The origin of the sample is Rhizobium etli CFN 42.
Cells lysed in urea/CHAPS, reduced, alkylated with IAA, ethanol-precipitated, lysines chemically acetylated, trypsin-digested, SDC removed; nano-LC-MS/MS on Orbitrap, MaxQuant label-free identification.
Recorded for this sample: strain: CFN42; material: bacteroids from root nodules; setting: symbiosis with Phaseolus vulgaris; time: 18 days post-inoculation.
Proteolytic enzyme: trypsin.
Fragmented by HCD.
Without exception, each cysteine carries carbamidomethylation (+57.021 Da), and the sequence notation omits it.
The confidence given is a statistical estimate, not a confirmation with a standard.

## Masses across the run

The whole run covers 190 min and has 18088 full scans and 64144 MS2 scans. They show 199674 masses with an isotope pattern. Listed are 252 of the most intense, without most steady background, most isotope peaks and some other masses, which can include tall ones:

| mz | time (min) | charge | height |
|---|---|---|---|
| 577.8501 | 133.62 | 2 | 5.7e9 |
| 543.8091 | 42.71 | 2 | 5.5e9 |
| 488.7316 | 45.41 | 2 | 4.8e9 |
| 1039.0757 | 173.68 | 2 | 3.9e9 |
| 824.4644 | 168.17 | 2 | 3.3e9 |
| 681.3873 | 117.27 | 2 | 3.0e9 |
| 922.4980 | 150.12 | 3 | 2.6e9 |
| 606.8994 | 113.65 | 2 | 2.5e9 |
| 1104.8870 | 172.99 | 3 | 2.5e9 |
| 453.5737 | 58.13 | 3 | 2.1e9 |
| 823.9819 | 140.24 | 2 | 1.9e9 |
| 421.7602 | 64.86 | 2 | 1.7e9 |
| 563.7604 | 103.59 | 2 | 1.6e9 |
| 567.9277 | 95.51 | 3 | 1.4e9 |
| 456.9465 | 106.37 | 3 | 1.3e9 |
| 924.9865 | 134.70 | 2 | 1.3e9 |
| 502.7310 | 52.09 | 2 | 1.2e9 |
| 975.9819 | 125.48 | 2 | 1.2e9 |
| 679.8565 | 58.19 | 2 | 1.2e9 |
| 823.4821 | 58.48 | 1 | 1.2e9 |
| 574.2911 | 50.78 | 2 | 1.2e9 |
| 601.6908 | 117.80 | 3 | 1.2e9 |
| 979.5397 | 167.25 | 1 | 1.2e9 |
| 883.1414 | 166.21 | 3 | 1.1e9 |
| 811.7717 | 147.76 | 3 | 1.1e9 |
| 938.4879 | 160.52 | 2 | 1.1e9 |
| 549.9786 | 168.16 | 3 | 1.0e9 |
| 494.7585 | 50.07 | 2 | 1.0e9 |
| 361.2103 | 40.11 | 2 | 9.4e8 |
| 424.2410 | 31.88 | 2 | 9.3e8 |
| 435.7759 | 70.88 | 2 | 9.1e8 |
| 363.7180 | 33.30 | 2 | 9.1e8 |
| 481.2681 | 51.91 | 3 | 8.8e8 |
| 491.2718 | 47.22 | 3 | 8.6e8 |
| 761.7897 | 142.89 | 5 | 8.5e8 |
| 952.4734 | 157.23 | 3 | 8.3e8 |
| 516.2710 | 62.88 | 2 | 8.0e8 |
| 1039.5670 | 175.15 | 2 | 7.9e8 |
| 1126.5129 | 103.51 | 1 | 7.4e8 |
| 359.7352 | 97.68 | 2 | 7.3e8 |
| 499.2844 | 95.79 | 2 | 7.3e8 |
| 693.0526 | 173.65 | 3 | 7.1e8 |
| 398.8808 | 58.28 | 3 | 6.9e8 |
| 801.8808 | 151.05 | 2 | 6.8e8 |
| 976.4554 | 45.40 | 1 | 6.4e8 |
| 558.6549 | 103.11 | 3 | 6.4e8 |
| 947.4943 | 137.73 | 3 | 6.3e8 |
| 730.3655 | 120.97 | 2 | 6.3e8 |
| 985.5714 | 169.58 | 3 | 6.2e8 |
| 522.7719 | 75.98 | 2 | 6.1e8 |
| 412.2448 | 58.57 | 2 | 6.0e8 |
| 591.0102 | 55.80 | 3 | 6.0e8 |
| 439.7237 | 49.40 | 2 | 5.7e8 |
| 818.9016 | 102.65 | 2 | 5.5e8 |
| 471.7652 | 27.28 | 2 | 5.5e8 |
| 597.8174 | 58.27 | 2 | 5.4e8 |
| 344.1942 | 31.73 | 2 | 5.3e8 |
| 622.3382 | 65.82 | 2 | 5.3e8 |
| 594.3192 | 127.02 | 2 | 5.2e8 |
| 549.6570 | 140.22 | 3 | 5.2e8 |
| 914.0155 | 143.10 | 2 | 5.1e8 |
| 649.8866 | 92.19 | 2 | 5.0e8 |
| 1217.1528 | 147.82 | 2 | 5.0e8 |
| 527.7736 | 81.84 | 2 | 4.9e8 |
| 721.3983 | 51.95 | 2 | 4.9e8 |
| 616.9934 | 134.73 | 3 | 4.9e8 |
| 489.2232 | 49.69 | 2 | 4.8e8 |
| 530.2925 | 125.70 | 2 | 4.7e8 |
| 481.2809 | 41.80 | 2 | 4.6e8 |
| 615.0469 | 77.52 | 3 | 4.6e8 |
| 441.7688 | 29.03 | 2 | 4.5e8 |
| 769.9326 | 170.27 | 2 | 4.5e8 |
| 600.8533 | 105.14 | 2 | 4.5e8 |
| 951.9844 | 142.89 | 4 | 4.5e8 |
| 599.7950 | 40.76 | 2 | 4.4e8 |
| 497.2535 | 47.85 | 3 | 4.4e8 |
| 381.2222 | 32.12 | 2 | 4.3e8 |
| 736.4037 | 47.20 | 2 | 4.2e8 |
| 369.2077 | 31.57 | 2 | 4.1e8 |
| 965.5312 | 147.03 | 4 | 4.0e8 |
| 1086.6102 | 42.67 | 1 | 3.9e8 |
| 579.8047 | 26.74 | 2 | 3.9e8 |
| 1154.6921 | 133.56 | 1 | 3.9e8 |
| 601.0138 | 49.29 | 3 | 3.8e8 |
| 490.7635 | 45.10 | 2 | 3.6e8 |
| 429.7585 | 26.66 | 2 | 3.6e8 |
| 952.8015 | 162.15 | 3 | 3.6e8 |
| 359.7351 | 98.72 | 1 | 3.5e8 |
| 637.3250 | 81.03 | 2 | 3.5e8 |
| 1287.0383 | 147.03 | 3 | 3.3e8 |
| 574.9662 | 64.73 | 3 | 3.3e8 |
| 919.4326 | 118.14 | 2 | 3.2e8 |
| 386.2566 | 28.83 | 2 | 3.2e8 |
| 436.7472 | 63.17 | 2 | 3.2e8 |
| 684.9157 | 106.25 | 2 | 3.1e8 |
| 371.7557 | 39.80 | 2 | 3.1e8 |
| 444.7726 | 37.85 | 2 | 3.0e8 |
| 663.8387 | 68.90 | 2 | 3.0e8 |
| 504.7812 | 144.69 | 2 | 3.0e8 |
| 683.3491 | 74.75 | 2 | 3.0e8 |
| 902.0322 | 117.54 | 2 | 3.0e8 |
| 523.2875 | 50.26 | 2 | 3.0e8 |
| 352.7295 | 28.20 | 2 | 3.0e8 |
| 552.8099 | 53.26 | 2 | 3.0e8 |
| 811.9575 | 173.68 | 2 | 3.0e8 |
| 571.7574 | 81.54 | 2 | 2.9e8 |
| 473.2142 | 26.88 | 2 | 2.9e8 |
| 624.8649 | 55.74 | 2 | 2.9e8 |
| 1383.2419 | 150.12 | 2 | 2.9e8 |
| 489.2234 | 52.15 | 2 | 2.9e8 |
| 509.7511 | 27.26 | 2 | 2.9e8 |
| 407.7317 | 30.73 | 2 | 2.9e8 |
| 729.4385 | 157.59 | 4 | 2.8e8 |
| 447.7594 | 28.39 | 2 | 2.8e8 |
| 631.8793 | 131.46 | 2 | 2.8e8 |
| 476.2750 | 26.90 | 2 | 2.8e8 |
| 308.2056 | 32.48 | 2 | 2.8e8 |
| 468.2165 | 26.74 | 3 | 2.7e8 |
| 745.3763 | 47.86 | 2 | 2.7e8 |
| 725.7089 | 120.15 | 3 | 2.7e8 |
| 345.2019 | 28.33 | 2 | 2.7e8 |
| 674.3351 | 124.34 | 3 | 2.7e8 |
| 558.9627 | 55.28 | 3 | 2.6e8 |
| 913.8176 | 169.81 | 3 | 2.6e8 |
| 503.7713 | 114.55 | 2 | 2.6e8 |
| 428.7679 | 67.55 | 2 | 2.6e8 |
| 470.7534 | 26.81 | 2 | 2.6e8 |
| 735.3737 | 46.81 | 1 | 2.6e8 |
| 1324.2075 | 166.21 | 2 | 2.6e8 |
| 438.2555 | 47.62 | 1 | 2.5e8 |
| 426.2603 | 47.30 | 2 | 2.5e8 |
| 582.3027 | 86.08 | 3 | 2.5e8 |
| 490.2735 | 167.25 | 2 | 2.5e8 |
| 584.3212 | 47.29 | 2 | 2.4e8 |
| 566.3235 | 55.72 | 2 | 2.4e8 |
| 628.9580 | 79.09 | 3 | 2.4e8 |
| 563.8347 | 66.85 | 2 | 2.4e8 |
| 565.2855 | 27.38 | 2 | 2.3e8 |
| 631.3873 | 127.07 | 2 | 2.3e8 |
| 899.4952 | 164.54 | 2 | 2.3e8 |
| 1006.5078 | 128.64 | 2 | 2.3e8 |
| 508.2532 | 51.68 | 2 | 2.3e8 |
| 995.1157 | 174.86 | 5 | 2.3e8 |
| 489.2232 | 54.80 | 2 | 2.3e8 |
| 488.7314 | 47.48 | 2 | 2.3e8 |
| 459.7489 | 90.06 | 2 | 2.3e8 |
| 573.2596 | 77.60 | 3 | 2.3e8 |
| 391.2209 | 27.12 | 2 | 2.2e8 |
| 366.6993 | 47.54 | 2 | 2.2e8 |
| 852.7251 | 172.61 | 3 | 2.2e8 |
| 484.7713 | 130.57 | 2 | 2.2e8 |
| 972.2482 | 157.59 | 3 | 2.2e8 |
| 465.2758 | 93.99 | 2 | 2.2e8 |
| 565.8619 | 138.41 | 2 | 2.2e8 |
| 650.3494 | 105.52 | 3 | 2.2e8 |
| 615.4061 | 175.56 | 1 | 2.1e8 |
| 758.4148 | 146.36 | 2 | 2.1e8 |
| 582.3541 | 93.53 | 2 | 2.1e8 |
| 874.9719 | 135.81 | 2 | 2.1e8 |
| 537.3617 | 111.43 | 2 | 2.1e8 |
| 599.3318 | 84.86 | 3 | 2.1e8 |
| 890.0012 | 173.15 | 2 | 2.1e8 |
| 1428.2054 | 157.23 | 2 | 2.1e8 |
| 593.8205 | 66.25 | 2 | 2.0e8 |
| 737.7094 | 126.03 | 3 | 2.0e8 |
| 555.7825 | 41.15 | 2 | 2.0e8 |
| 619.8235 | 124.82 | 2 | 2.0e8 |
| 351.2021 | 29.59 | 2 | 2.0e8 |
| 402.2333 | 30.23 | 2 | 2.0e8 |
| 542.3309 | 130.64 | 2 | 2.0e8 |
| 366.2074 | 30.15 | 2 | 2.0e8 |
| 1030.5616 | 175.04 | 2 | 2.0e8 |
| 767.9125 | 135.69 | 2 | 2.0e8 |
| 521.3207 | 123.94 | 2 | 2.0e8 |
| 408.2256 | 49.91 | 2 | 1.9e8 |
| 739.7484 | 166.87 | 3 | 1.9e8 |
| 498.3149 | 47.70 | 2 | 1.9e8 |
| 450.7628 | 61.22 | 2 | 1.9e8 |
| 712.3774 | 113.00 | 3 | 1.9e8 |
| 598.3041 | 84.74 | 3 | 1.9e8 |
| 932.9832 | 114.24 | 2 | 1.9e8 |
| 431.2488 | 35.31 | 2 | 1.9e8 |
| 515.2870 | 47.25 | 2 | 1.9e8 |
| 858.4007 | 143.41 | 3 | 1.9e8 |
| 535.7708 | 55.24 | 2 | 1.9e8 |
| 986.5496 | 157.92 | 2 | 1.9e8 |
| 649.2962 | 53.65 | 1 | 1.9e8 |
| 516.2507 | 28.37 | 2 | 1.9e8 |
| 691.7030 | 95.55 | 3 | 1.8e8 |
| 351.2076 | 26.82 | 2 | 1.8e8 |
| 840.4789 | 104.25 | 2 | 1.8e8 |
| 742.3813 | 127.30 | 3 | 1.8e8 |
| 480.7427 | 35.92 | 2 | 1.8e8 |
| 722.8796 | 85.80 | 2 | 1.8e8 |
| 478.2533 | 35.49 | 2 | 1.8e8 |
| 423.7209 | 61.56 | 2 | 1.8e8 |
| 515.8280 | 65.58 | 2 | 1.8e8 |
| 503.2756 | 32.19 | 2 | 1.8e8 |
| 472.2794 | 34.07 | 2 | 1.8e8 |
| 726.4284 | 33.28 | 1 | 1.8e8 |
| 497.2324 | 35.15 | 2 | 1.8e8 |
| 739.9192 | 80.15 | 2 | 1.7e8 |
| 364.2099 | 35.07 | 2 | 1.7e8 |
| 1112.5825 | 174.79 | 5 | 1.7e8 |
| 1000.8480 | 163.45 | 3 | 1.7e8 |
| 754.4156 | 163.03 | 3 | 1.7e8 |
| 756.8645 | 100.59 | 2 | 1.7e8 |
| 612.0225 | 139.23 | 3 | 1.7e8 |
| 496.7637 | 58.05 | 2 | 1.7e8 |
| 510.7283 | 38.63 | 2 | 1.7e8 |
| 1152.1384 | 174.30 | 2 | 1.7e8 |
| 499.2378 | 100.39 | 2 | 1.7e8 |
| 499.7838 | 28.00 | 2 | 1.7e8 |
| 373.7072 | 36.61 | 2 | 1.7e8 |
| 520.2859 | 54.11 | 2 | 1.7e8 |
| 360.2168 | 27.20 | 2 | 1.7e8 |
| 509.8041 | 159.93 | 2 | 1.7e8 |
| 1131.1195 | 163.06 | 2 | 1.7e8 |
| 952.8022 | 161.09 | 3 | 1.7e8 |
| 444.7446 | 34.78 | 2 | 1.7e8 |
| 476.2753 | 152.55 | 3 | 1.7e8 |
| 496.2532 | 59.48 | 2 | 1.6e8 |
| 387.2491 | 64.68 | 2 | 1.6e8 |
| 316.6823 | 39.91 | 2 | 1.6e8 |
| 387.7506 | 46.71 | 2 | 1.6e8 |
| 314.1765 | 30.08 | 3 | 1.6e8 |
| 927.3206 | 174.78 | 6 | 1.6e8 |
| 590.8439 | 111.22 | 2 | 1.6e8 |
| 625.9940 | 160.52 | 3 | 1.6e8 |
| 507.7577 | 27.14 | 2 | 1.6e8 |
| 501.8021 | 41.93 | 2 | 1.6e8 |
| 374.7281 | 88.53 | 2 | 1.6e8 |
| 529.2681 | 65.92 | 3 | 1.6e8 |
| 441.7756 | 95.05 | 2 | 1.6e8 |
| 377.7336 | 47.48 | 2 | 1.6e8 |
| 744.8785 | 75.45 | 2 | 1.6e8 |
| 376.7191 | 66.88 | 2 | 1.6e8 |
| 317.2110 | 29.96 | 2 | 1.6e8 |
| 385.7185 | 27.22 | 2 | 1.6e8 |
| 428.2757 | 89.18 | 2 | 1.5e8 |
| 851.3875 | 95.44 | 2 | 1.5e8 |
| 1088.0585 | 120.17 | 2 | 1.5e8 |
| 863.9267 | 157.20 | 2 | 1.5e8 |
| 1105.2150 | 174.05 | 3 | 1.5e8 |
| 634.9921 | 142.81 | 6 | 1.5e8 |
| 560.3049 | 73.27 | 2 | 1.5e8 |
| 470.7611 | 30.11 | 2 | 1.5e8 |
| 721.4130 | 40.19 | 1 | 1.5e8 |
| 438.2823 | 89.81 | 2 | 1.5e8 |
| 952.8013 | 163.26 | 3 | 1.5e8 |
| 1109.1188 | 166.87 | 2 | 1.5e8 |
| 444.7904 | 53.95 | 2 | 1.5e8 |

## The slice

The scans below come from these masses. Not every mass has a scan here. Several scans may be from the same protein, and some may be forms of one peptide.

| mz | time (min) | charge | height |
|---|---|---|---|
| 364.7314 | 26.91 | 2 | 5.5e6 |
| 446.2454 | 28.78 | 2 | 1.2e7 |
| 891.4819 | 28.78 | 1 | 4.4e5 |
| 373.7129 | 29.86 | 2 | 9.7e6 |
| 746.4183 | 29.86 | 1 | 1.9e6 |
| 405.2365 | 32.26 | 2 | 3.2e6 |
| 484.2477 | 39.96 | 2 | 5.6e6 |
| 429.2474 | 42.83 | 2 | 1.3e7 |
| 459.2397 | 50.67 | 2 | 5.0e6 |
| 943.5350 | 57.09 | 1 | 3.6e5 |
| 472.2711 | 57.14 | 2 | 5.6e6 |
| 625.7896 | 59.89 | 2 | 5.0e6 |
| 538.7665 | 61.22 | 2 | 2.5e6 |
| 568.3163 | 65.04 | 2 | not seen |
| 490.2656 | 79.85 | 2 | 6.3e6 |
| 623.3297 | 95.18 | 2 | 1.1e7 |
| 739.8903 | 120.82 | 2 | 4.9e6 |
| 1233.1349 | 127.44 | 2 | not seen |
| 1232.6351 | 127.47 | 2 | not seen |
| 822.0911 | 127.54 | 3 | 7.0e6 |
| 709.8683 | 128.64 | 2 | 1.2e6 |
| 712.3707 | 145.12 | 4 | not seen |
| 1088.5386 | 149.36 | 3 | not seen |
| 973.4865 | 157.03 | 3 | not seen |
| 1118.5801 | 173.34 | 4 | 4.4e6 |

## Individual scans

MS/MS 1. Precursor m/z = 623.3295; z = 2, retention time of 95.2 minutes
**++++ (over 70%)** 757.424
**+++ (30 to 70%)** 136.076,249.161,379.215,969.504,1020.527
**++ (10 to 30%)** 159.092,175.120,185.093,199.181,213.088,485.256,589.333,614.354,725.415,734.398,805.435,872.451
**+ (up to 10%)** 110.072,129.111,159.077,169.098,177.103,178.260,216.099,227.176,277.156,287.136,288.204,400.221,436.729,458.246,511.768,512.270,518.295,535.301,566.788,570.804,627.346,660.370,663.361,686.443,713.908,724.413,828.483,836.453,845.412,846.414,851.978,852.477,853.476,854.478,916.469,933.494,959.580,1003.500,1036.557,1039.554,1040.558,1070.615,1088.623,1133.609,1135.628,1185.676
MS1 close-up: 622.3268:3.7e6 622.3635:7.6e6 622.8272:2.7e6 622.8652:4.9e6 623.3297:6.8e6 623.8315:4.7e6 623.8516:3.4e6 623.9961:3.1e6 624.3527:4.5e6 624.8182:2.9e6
Suggested sequence: LYPDPAATELR
Confidence: 99%
Peak annotations: y1 = 175.12, y2 = 288.20, y4 = 518.30, y5 = 589.33, y6 = 660.37, y7 = 757.42, y7^2 = 379.22, y8 = 872.45, y8^2 = 436.73, y9 = 969.50, y9^2 = 485.26, y10^2 = 566.79, b2 = 277.16, y3-NH3 = 400.22, a2 = 249.16, int(PA) = 169.10, int(PD-CO) = 185.09, int(PD) = 213.09, imm(Y) = 136.08
Likely interfering peptide: LLSQAAQNFVR [z=2] - b2 = 227.18, y4 = 535.30, y5 = 663.36, y6 = 734.40, y7 = 805.44, y8 = 933.49, y9 = 1020.53, y10 = 1133.61

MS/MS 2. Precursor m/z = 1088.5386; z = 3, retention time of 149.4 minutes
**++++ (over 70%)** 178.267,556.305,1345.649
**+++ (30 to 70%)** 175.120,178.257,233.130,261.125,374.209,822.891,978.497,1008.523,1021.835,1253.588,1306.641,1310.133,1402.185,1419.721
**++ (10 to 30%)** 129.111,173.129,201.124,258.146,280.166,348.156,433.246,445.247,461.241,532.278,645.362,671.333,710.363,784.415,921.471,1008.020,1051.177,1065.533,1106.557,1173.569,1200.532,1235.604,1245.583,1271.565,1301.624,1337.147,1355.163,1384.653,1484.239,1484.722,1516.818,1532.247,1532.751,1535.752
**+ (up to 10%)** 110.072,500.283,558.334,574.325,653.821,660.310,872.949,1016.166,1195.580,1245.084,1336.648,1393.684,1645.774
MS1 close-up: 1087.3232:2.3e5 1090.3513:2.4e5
Suggested sequence: LSPYLALCTDDRNPLDIAEQGHLDHMIR
Confidence: 99%
Peak annotations: y1 = 175.12, y4 = 556.31, y5 = 671.33, y6 = 784.42, y7 = 921.47, y8 = 978.50, y9 = 1106.56, y10 = 1235.60, y11 = 1306.64, y11^2 = 653.82, y12 = 1419.72, y12^2 = 710.36, y15^2 = 872.95, y17^2 = 1008.02, y18^2 = 1065.53, y20^2 = 1173.57, y21^2 = 1253.59, y22^2 = 1310.13, y23^2 = 1345.65, y24^2 = 1402.19, y26^2 = 1532.25, y26^3 = 1021.84, b2 = 201.12, b4 = 461.24, b5 = 574.33, b6 = 645.36, y21-NH3^2 = 1245.08, y22-NH3^2 = 1301.62, y23-H2O^2 = 1336.65, y24-NH3^2 = 1393.68, b3-H2O = 280.17, a2 = 173.13, a4 = 433.25, int(PY-CO) = 233.13, int(PY) = 261.13, int(SPY) = 348.16, int(PYL) = 374.21, int(PYLA) = 445.25, int(PYLAL) = 558.33, imm(H) = 110.07, y17^2 M+1 = 1008.52, y21-NH3^2 M+1 = 1245.58, y23-H2O^2 M+1 = 1337.15, y26^2 M+1 = 1532.75

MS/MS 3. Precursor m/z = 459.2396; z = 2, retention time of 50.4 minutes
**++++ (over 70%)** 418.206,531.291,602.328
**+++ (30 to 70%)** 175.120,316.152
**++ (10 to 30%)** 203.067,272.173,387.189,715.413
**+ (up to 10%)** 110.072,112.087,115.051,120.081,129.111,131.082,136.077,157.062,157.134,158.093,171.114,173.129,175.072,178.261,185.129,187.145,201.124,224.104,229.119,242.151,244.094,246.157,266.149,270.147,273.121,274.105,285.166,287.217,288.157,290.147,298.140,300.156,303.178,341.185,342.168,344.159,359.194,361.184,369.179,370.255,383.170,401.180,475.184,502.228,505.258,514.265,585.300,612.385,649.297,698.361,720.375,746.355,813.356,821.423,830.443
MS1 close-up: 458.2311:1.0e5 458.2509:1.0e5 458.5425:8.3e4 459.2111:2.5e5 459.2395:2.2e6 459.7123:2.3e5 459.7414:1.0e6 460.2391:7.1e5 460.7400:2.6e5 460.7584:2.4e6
Suggested sequence: SDIAIGADR
Confidence: 99%
Peak annotations: y1 = 175.12, y2 = 290.15, y3 = 361.18, y4 = 418.21, y5 = 531.29, y5^2 = 266.15, y6 = 602.33, y7 = 715.41, y8 = 830.44, b2 = 203.07, b3 = 316.15, b4 = 387.19, y1-NH3 = 158.09, y2-NH3 = 273.12, y3-NH3 = 344.16, y4-NH3 = 401.18, y5-NH3 = 514.27, y6-NH3 = 585.30, b3-H2O = 298.14, b4-H2O = 369.18, a2 = 175.07, a3 = 288.16, a4 = 359.19, int(IA-CO) = 157.13, int(IG) = 171.11, int(IA) = 185.13, int(DI-CO) = 201.12, int(DI) = 229.12, int(AIG) = 242.15, int(GAD) = 244.09, int(DIA) = 300.16, imm(R-NH3) = 112.09

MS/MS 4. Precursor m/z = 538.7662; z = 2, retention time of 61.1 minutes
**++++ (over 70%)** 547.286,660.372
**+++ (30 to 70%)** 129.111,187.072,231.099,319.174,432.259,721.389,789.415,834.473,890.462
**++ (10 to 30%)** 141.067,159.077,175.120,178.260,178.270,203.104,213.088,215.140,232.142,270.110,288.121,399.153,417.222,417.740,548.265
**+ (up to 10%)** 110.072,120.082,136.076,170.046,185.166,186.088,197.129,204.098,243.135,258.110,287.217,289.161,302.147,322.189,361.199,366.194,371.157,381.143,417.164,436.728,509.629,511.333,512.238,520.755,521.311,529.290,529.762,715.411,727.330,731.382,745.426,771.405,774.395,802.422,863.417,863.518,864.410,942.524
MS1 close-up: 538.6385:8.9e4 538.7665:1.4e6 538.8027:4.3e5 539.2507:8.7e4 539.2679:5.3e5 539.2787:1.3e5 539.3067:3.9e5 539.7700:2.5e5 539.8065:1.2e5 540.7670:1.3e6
Suggested sequence: GETEIDISGR
Confidence: 99%
Peak annotations: y1 = 175.12, y2 = 232.14, y3 = 319.17, y4 = 432.26, y5 = 547.29, y6 = 660.37, y7 = 789.42, y8 = 890.46, b2 = 187.07, b3 = 288.12, b4 = 417.16, y3-NH3 = 302.15, y7-H2O = 771.41, y8-H2O^2 = 436.73, b3-H2O = 270.11, b4-H2O = 399.15, b5-H2O = 512.24, a2 = 159.08, prec-H2O^2 = 529.76, int(ET-CO) = 203.10, int(ET-H2O) = 213.09, int(EI-CO) = 215.14, int(ET) = 231.10, int(EI) = 243.14

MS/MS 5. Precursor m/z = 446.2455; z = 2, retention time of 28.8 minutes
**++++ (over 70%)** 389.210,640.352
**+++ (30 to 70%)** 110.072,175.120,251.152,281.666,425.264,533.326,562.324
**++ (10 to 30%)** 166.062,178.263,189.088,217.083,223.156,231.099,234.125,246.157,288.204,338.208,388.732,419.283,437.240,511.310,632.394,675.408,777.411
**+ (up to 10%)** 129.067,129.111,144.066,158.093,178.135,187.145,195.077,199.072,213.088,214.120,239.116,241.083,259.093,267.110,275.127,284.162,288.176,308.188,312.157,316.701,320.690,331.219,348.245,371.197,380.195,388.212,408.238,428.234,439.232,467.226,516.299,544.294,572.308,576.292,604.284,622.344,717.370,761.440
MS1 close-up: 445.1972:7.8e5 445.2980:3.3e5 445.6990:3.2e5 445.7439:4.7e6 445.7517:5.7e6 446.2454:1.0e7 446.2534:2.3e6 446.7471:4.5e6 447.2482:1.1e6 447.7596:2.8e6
Suggested sequence: DTLHHLR
Confidence: 99%
Peak annotations: y1 = 175.12, y2 = 288.20, y3 = 425.26, y4 = 562.32, y4^2 = 281.67, y5 = 675.41, y5^2 = 338.21, y6^2 = 388.73, b2 = 217.08, b4 = 467.23, b5 = 604.28, b6 = 717.37, y1-NH3 = 158.09, y3-NH3 = 408.24, b2-H2O = 199.07, b3-H2O = 312.16, a2 = 189.09, a4 = 439.23, a5 = 576.29, prec-H2O^2 = 437.24, int(LH-CO) = 223.16, int(LH) = 251.15, int(HH) = 275.13, int(LHH) = 388.21, imm(H) = 110.07

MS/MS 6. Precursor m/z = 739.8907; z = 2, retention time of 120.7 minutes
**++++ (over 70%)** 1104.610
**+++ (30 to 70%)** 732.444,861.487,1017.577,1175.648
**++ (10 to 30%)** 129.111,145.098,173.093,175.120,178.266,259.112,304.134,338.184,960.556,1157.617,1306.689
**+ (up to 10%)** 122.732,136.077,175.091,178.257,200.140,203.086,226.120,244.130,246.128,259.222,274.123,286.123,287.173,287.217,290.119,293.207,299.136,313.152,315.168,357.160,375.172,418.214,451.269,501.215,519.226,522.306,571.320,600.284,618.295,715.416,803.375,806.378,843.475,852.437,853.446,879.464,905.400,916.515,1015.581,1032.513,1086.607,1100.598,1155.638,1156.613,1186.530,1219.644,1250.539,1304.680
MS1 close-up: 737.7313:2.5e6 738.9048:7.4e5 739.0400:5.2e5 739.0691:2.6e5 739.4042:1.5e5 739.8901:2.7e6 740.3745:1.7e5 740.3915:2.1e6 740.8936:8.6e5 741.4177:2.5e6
Suggested sequence: TAMASGVEPLAIYR
Confidence: 99%
Peak annotations: y1 = 175.12, y2 = 338.18, y3 = 451.27, y4 = 522.31, y6 = 732.44, y7 = 861.49, y8 = 960.56, y9 = 1017.58, y10 = 1104.61, y11 = 1175.65, y12 = 1306.69, b2 = 173.09, b3 = 304.13, b4 = 375.17, b6 = 519.23, b7 = 618.30, y6-NH3 = 715.42, y7-H2O = 843.48, y10-H2O = 1086.61, b3-H2O = 286.12, b4-H2O = 357.16, b6-H2O = 501.22, b7-H2O = 600.28, a2 = 145.10, int(AM-CO) = 175.09, int(AM) = 203.09, int(SGV-H2O) = 226.12, int(SGV) = 244.13, int(AMA) = 274.12, int(MAS) = 290.12, int(ASGV) = 315.17, imm(Y) = 136.08

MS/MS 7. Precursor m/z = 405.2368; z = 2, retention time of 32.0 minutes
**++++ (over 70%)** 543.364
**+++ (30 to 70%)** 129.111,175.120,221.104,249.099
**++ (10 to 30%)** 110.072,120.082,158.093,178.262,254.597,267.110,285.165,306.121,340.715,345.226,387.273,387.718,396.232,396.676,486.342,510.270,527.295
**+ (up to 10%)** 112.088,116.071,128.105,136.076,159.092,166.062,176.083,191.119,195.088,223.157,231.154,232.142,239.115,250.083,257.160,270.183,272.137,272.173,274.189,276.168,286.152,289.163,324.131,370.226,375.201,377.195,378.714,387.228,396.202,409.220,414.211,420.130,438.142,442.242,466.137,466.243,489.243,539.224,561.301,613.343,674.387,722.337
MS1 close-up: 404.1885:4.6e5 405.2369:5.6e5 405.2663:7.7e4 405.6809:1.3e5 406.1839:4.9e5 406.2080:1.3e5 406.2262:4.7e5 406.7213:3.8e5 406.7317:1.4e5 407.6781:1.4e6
Suggested sequence: EHGVLVR
Confidence: 99%
Peak annotations: y1 = 175.12, y2 = 274.19, y3 = 387.27, y4 = 486.34, y5 = 543.36, y6^2 = 340.72, b2 = 267.11, b3 = 324.13, y1-NH3 = 158.09, y2-NH3 = 257.16, b2-H2O = 249.10, b3-H2O = 306.12, a2 = 239.12, prec-H2O^2 = 396.23, int(HG) = 195.09, int(GVL) = 270.18, imm(H) = 110.07, imm(R-NH3) = 112.09

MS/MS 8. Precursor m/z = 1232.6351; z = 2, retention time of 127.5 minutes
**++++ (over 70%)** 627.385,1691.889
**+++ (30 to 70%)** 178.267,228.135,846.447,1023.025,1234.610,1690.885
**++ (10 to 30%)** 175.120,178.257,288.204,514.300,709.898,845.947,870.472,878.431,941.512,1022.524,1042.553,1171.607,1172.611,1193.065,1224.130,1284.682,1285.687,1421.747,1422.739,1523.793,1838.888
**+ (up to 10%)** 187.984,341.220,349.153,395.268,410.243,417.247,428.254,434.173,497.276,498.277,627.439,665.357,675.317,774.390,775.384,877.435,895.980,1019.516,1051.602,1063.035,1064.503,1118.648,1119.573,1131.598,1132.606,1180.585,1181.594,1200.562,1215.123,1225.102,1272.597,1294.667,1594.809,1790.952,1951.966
Suggested sequence: VQLSSCVPATHLETAGADLPIER
Confidence: 99%
Peak annotations: y1 = 175.12, y3 = 417.25, y4 = 514.30, y5 = 627.39, y8 = 870.47, y9 = 941.51, y10 = 1042.55, y11 = 1171.61, y12 = 1284.68, y13 = 1421.75, y16 = 1690.89, y16^2 = 845.95, b2 = 228.14, b3 = 341.22, b4 = 428.25, b6 = 675.32, b7 = 774.39, b11 = 1180.59, b15 = 1594.81, b4-H2O = 410.24, b5-H2O = 497.28, prec-NH3^2 = 1224.13, int(SSCV) = 434.17, y11 M+1 = 1172.61, b11 M+1 = 1181.59, y12 M+1 = 1285.69

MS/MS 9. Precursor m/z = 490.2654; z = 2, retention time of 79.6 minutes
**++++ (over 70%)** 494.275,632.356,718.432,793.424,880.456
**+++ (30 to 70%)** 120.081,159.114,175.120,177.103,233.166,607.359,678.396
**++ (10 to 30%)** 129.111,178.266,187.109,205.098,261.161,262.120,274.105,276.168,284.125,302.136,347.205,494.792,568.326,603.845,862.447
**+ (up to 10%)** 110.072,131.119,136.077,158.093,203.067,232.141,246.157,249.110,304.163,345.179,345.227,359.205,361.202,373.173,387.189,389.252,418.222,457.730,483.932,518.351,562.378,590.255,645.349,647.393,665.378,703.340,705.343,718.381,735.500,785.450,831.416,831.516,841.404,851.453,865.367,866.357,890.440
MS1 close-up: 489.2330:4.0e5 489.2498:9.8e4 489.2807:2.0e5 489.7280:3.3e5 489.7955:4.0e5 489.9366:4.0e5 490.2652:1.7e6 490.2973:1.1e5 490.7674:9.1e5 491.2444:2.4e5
Suggested sequence: VSDALFATR
Confidence: 99%
Peak annotations: y1 = 175.12, y2 = 276.17, y3 = 347.21, y4 = 494.28, y5 = 607.36, y6 = 678.40, y7 = 793.42, y8 = 880.46, b2 = 187.11, b3 = 302.14, b4 = 373.17, y1-NH3 = 158.09, y8-H2O = 862.45, b3-H2O = 284.13, a2 = 159.11, a4 = 345.18, int(SD) = 203.07, int(LF-CO) = 233.17, int(LF) = 261.16, int(SDA) = 274.11, int(SDAL) = 387.19, imm(F) = 120.08

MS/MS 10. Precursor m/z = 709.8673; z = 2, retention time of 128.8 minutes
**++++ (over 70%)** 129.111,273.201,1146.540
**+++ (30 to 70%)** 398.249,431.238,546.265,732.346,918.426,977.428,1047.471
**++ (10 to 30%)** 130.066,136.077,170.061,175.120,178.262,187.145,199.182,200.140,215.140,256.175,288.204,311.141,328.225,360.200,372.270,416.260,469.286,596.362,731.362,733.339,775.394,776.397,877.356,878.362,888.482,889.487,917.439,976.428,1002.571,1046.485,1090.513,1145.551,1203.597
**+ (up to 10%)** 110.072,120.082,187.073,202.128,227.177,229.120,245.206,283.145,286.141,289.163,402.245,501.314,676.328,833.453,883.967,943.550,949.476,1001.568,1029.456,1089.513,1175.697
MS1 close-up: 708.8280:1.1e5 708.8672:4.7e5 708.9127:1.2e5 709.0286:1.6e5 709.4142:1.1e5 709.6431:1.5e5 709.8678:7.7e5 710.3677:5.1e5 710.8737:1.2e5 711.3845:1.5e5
Suggested sequence: TILLVDDDEDLR via the M+2 peak
Confidence: 70%
Peak annotations: y1 = 175.12, y2 = 288.20, y7 = 877.36, y8 = 976.43, y9 = 1089.51, b2 = 215.14, b3 = 328.23, a2 = 187.15, y7 M+1 = 878.36, y8 M+1 = 977.43, y9 M+1 = 1090.51

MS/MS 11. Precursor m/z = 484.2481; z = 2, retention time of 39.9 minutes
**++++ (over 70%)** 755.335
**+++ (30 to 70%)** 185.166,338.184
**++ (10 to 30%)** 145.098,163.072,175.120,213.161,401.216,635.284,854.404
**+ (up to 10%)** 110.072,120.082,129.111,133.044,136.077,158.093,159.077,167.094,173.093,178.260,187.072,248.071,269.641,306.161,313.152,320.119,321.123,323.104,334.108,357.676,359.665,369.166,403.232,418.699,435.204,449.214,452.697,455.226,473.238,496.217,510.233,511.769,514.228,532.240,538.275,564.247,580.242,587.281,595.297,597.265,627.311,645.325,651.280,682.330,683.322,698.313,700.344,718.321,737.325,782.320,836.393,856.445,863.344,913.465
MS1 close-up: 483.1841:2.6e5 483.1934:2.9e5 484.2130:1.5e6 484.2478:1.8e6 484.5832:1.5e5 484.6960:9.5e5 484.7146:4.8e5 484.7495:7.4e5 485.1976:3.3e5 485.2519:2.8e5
Suggested sequence: IVGTSGDYR
Confidence: 99%
Peak annotations: y1 = 175.12, y2 = 338.18, y4 = 510.23, y5 = 597.27, y6 = 698.31, y7 = 755.34, y8 = 854.40, b2 = 213.16, y1-NH3 = 158.09, y3-H2O = 435.20, y5-NH3 = 580.24, y7-H2O = 737.33, y7-H2O^2 = 369.17, y8-H2O = 836.39, y8-H2O^2 = 418.70, a2 = 185.17, int(GT) = 159.08, imm(Y) = 136.08
Likely interfering peptide: DAM[+15.9949]AEEMR [z=2] - b2 = 187.07, y2 = 306.16, b3 = 334.11, y4 = 564.25, y5 = 635.28, y6 = 782.32

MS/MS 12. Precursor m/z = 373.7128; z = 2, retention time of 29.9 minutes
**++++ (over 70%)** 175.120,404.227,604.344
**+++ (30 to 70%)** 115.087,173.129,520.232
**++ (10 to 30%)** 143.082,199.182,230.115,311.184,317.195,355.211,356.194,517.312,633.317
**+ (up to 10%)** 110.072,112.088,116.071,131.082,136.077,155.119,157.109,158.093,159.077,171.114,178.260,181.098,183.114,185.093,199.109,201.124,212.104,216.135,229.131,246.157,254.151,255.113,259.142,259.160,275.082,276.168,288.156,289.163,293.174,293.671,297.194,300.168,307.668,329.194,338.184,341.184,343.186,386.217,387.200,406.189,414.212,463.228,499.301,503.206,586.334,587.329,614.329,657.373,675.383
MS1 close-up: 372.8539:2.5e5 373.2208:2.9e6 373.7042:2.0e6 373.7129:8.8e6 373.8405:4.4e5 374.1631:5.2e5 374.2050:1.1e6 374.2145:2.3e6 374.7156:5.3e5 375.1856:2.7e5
Suggested sequence: AASISAAR
Confidence: 99%
Peak annotations: y1 = 175.12, y2 = 246.16, y3 = 317.20, y4 = 404.23, y5 = 517.31, y5^2 = 259.16, y6 = 604.34, y7 = 675.38, b2 = 143.08, b3 = 230.12, y1-H2O = 157.11, y1-NH3 = 158.09, y2-NH3 = 229.13, y3-NH3 = 300.17, y4-H2O = 386.22, y4-NH3 = 387.20, y5-H2O = 499.30, y6-H2O = 586.33, y6-H2O^2 = 293.67, y7-H2O = 657.37, b3-H2O = 212.10, a2 = 115.09, int(AS-CO) = 131.08, int(AS) = 159.08, int(SI-CO) = 173.13, int(SI-H2O) = 183.11, int(SI) = 201.12, int(SIS) = 288.16, imm(R-NH3) = 112.09

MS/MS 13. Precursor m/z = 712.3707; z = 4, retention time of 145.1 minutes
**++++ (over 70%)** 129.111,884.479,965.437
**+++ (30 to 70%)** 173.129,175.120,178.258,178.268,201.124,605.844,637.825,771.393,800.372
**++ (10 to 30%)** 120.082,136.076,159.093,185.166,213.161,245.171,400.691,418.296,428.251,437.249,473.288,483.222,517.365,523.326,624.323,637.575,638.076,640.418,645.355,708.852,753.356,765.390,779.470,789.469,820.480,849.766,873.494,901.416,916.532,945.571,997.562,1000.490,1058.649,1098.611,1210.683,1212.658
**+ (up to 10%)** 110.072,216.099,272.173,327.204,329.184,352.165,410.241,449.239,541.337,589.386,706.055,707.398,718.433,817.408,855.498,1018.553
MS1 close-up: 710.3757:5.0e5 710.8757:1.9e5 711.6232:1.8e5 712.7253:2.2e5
Suggested sequence: TVVPGFIDTHLHIESSLVTPHEFDR
Confidence: 90%
Peak annotations: y1 = 175.12, y5^2 = 352.17, y6 = 800.37, y6^2 = 400.69, y7 = 901.42, y8 = 1000.49, y12^2 = 708.85, y13^2 = 765.39, y21^3 = 817.41, y22^3 = 849.77, y22^4 = 637.58, b2 = 201.12, a2 = 173.13, imm(H) = 110.07, imm(F) = 120.08, y22^4 M+1 = 637.83, y22^4 M+2 = 638.08

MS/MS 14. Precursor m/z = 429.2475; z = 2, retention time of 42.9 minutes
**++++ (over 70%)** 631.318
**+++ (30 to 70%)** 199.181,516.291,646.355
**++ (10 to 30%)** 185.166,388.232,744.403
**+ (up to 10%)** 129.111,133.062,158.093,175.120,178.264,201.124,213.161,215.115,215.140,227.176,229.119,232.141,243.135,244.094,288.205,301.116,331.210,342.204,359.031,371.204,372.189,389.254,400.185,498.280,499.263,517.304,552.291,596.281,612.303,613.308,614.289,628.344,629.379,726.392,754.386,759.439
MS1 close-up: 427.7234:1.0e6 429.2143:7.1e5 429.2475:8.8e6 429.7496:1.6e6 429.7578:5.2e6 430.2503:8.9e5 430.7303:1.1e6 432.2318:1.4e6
Suggested sequence: LIDQGVGR
Confidence: 99%
Peak annotations: y1 = 175.12, y2 = 232.14, y3 = 331.21, y4 = 388.23, y5 = 516.29, y6 = 631.32, y7 = 744.40, b2 = 227.18, b3 = 342.20, y1-NH3 = 158.09, y2-NH3 = 215.12, y4-NH3 = 371.20, y5-NH3 = 499.26, y6-H2O = 613.31, y6-NH3 = 614.29, y7-H2O = 726.39, a2 = 199.18, int(ID-CO) = 201.12, int(ID) = 229.12, int(DQ) = 244.09, int(DQG) = 301.12, int(DQGV) = 400.19

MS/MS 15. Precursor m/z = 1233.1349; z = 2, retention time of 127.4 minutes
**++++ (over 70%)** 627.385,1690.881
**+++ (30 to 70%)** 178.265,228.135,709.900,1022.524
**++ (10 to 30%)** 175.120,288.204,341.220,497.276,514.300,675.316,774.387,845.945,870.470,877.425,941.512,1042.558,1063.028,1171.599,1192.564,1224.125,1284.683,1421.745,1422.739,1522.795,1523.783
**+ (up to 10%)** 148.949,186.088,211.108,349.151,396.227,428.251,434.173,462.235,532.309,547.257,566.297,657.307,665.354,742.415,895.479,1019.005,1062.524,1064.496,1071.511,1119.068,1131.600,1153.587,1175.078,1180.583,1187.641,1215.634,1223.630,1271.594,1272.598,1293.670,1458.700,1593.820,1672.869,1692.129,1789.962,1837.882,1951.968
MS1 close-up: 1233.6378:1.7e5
Suggested sequence: VQLSSCVPATHLETAGADLPIER via the M+1 peak
Confidence: 99%
Peak annotations: y1 = 175.12, y4 = 514.30, y5 = 627.39, y6 = 742.42, y8 = 870.47, y9 = 941.51, y10 = 1042.56, y11 = 1171.60, y12 = 1284.68, y13 = 1421.75, y14 = 1522.80, y15 = 1593.82, y16 = 1690.88, y16^2 = 845.95, y17 = 1789.96, y17^2 = 895.48, y19^2 = 1019.01, y20^2 = 1062.52, y21^2 = 1119.07, b2 = 228.14, b3 = 341.22, b4 = 428.25, b6 = 675.32, b7 = 774.39, b11 = 1180.58, b12 = 1293.67, b18 = 1837.88, y11-H2O = 1153.59, y16-H2O = 1672.87, b2-NH3 = 211.11, b5-H2O = 497.28, b6-H2O = 657.31, prec-H2O^2 = 1223.63, prec-NH3^2 = 1224.13, int(SSCV) = 434.17, y20^2 M+1 = 1063.03, y13 M+1 = 1422.74

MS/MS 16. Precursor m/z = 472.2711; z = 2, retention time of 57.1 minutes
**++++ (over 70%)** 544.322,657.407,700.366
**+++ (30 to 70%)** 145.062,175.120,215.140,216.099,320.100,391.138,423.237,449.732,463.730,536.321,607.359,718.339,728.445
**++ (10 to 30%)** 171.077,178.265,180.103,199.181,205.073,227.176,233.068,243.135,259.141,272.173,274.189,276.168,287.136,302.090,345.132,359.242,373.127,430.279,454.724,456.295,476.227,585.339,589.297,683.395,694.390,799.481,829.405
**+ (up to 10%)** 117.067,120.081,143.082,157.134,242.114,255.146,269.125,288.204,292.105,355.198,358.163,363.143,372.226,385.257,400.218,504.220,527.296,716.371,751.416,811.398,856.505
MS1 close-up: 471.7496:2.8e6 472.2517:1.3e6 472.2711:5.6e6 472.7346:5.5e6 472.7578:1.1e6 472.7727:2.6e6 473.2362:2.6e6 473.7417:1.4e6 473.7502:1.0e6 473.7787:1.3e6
Suggested sequence: SGAALNAALR
Confidence: 99%
Peak annotations: y1 = 175.12, y2 = 288.20, y3 = 359.24, y4 = 430.28, y5 = 544.32, y6 = 657.41, y7 = 728.45, y8 = 799.48, y9 = 856.51, b2 = 145.06, b3 = 216.10, b4 = 287.14, b5 = 400.22, y5-NH3 = 527.30, b4-H2O = 269.13, b9-H2O = 751.42, a2 = 117.07, a4 = 259.14, a5 = 372.23

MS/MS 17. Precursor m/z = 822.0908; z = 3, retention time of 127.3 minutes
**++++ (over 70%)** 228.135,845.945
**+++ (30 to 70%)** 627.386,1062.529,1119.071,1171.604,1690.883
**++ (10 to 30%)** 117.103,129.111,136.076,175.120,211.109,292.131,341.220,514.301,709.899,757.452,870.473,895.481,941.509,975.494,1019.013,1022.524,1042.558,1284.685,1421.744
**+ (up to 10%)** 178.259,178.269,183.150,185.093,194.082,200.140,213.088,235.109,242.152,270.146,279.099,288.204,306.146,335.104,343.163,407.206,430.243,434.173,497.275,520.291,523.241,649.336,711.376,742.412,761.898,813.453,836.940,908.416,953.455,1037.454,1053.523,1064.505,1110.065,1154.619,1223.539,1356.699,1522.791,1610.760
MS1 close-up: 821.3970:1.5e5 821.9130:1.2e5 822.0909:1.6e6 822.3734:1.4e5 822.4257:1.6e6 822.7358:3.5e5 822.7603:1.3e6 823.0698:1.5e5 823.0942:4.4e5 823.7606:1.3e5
The same neutral mass as scan 8, at another charge and at about the same time. The peaks in common include scan 8's y8, y9, y10, y11, y12, y13, y16 and y16^2.
Suggested sequence: VQLSSCVPATHLETAGADLPIER
Confidence: 99%
Peak annotations: y1 = 175.12, y4 = 514.30, y5 = 627.39, y6 = 742.41, y7 = 813.45, y8 = 870.47, y9 = 941.51, y10 = 1042.56, y11 = 1171.60, y12 = 1284.69, y13 = 1421.74, y13^2 = 711.38, y14 = 1522.79, y14^2 = 761.90, y16 = 1690.88, y16^2 = 845.95, y17^2 = 895.48, y18^2 = 975.49, y19^2 = 1019.01, y20^2 = 1062.53, y21^2 = 1119.07, b2 = 228.14, b3 = 341.22, y16-H2O^2 = 836.94, y20-H2O^2 = 1053.52, y21-H2O^2 = 1110.07, b2-NH3 = 211.11, b5-H2O = 497.28, a2 = 200.14, int(QL) = 242.15, int(PAT) = 270.15, int(SSC) = 335.10, int(PATH) = 407.21, int(SSCV) = 434.17, int(PATHL) = 520.29, int(PATHLE) = 649.34

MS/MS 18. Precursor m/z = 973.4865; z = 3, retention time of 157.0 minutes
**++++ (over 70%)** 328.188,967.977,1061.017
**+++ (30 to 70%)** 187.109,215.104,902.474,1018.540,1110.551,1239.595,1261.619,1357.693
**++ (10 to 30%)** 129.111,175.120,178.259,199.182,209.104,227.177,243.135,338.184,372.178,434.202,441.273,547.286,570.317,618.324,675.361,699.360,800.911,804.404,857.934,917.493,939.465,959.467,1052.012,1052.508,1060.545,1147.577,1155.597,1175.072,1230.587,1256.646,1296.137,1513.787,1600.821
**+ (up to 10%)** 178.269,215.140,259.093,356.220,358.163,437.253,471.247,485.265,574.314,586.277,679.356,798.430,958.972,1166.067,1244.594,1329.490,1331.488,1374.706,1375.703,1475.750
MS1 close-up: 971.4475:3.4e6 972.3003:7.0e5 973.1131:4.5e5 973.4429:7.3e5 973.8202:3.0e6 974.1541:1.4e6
Suggested sequence: DVLLEEVWGYNSGVTTHTLETHVYR
Confidence: 99%
Peak annotations: y1 = 175.12, y2 = 338.18, y3 = 437.25, y4 = 574.31, y5 = 675.36, y6 = 804.40, y7 = 917.49, y8 = 1018.54, y9 = 1155.60, y10 = 1256.65, y11 = 1357.69, y11^2 = 679.36, y13 = 1513.79, y14 = 1600.82, y14^2 = 800.91, y15^2 = 857.93, y16^2 = 939.47, y17^2 = 967.98, y18^2 = 1061.02, y19^2 = 1110.55, y20^2 = 1175.07, y21^2 = 1239.60, y22^2 = 1296.14, b2 = 215.10, b3 = 328.19, b4 = 441.27, b5 = 570.32, b6 = 699.36, b7 = 798.43, y17-H2O^2 = 958.97, y17-NH3^2 = 959.47, y18-H2O^2 = 1052.01, y18-NH3^2 = 1052.51, y20-H2O^2 = 1166.07, y21-H2O^2 = 1230.59, a2 = 187.11, int(LL-CO) = 199.18, int(TL) = 215.14, int(LL) = 227.18, int(LE) = 243.14, int(EE) = 259.09, int(LLE) = 356.22, int(EEV) = 358.16, int(LEE) = 372.18, int(LEEV) = 471.25, int(LLEE) = 485.27

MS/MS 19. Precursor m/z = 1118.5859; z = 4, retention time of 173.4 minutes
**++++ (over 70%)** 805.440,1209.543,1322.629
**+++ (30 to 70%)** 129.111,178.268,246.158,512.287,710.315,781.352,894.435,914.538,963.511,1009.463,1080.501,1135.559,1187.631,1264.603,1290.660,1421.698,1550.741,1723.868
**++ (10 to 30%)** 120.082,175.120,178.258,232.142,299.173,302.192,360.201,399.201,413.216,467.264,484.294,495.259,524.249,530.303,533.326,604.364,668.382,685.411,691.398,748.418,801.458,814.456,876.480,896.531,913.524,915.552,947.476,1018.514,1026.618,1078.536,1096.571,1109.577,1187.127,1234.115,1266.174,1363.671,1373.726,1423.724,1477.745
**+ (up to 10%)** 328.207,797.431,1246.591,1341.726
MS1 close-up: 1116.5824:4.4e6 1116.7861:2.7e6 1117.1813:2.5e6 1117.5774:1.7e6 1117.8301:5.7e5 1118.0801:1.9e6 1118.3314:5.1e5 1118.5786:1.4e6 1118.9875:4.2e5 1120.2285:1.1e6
Suggested sequence: unassigned

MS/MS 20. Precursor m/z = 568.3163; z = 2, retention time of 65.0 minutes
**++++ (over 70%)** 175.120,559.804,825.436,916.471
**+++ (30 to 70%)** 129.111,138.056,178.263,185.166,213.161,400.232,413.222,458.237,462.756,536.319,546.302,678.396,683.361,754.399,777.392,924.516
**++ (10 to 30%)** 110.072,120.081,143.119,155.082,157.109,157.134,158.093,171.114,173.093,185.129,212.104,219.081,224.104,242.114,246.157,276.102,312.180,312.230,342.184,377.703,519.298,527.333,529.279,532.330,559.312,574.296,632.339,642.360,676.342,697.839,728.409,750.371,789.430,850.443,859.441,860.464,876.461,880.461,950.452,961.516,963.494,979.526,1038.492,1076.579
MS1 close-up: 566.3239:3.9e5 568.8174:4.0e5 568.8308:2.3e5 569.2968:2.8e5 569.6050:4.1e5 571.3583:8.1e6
Against scan 9, the neutral mass is about 156.10 Da heavier. Recurring here: that scan's y1, y6 and y8. Shifted by that mass: that scan's b3 to 458.24 (b4 here), b4 to 529.28 (b5 here).
Suggested sequence: RVSDALFATR
Confidence: 99%
Peak annotations: y1 = 175.12, y6 = 678.40, y8 = 880.46, y9 = 979.53, b4 = 458.24, b5 = 529.28, b6 = 642.36, b7 = 789.43, b8 = 860.46, b9 = 961.52, y1-H2O = 157.11, y1-NH3 = 158.09, prec-H2O^2 = 559.31, prec-NH3^2 = 559.80, imm(F) = 120.08

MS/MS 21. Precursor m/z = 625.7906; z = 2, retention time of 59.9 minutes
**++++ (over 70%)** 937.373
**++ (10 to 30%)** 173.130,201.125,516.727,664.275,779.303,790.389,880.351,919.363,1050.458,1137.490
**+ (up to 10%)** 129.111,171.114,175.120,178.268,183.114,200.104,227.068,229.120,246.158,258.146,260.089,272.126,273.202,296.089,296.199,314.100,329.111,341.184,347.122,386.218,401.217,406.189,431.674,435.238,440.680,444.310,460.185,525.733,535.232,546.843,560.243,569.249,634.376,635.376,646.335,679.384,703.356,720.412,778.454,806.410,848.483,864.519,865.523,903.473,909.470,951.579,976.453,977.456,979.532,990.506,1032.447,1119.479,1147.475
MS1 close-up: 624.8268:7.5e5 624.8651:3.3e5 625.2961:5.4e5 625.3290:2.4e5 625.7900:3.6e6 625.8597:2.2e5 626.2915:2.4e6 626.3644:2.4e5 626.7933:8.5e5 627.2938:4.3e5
Suggested sequence: ISIGTDEECAR
Confidence: 99%
Peak annotations: y1 = 175.12, y2 = 246.16, y3 = 406.19, y4 = 535.23, y5 = 664.28, y6 = 779.30, y7 = 880.35, y7^2 = 440.68, y8 = 937.37, y9 = 1050.46, y9^2 = 525.73, y10 = 1137.49, y10^2 = 569.25, b2 = 201.13, y7-H2O^2 = 431.67, y8-H2O = 919.36, y8-H2O^2 = 460.19, y9-H2O = 1032.45, y9-H2O^2 = 516.73, y10-H2O = 1119.48, y10-H2O^2 = 560.24, b2-H2O = 183.11, b3-H2O = 296.20, a2 = 173.13, int(IG) = 171.11, int(SIG) = 258.15

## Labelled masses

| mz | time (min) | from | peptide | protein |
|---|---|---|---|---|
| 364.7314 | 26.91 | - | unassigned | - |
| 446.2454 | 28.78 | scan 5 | DTLHHLR | ade1 |
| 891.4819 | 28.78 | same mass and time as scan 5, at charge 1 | DTLHHLR | ade1 |
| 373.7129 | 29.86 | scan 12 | AASISAAR | ade1 |
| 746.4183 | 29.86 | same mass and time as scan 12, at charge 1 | AASISAAR | ade1 |
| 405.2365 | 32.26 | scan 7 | EHGVLVR | hisCch3 |
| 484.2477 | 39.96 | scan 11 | IVGTSGDYR | ade1 |
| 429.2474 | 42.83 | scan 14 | LIDQGVGR | ade1 |
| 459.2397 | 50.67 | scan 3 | SDIAIGADR | ade1 |
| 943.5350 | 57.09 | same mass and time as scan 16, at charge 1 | SGAALNAALR | hisCch3 |
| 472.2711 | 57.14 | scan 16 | SGAALNAALR | hisCch3 |
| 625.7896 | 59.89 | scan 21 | ISIGTDEECAR | hisCch3 |
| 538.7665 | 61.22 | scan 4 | GETEIDISGR | ade1 |
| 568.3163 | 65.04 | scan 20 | RVSDALFATR | ade1 |
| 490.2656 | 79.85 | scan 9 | VSDALFATR | ade1 |
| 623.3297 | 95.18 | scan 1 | LYPDPAATELR | hisCch3 |
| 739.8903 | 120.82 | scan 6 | TAMASGVEPLAIYR | ade1 |
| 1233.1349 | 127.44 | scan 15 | VQLSSCVPATHLETAGADLPIER via the M+1 peak | ade1 |
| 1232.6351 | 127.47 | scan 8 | VQLSSCVPATHLETAGADLPIER | ade1 |
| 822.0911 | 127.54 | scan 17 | VQLSSCVPATHLETAGADLPIER | ade1 |
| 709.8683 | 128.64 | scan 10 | TILLVDDDEDLR via the M+2 peak (uncertain) | Two-component response regulator protein (Q2K373), if the peptide is right |
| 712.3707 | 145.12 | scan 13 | TVVPGFIDTHLHIESSLVTPHEFDR | ade1 |
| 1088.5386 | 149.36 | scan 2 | LSPYLALCTDDRNPLDIAEQGHLDHMIR | ade1 |
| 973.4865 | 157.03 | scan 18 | DVLLEEVWGYNSGVTTHTLETHVYR | Two-component response regulator protein (Q2K373) |
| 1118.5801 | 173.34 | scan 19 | unassigned | - |

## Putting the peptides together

- Scans 1, 7, 16 and 21: 4 peptides of Histidinol-phosphate aminotransferase (hisCch3, Q2K332). These scans cover residues 56-66, 303-319 and 332-342 of its 353 residues.
- Scans 2, 3, 4, 5, 6, 8, 9, 11, 12, 13, 14, 15, 17 and 20: 12 peptides of Adenine deaminase 1 (ade1, Q2K5M6). These scans cover residues 8-15, 38-90, 132-154, 259-308, 346-355 and 514-520 of its 565 residues.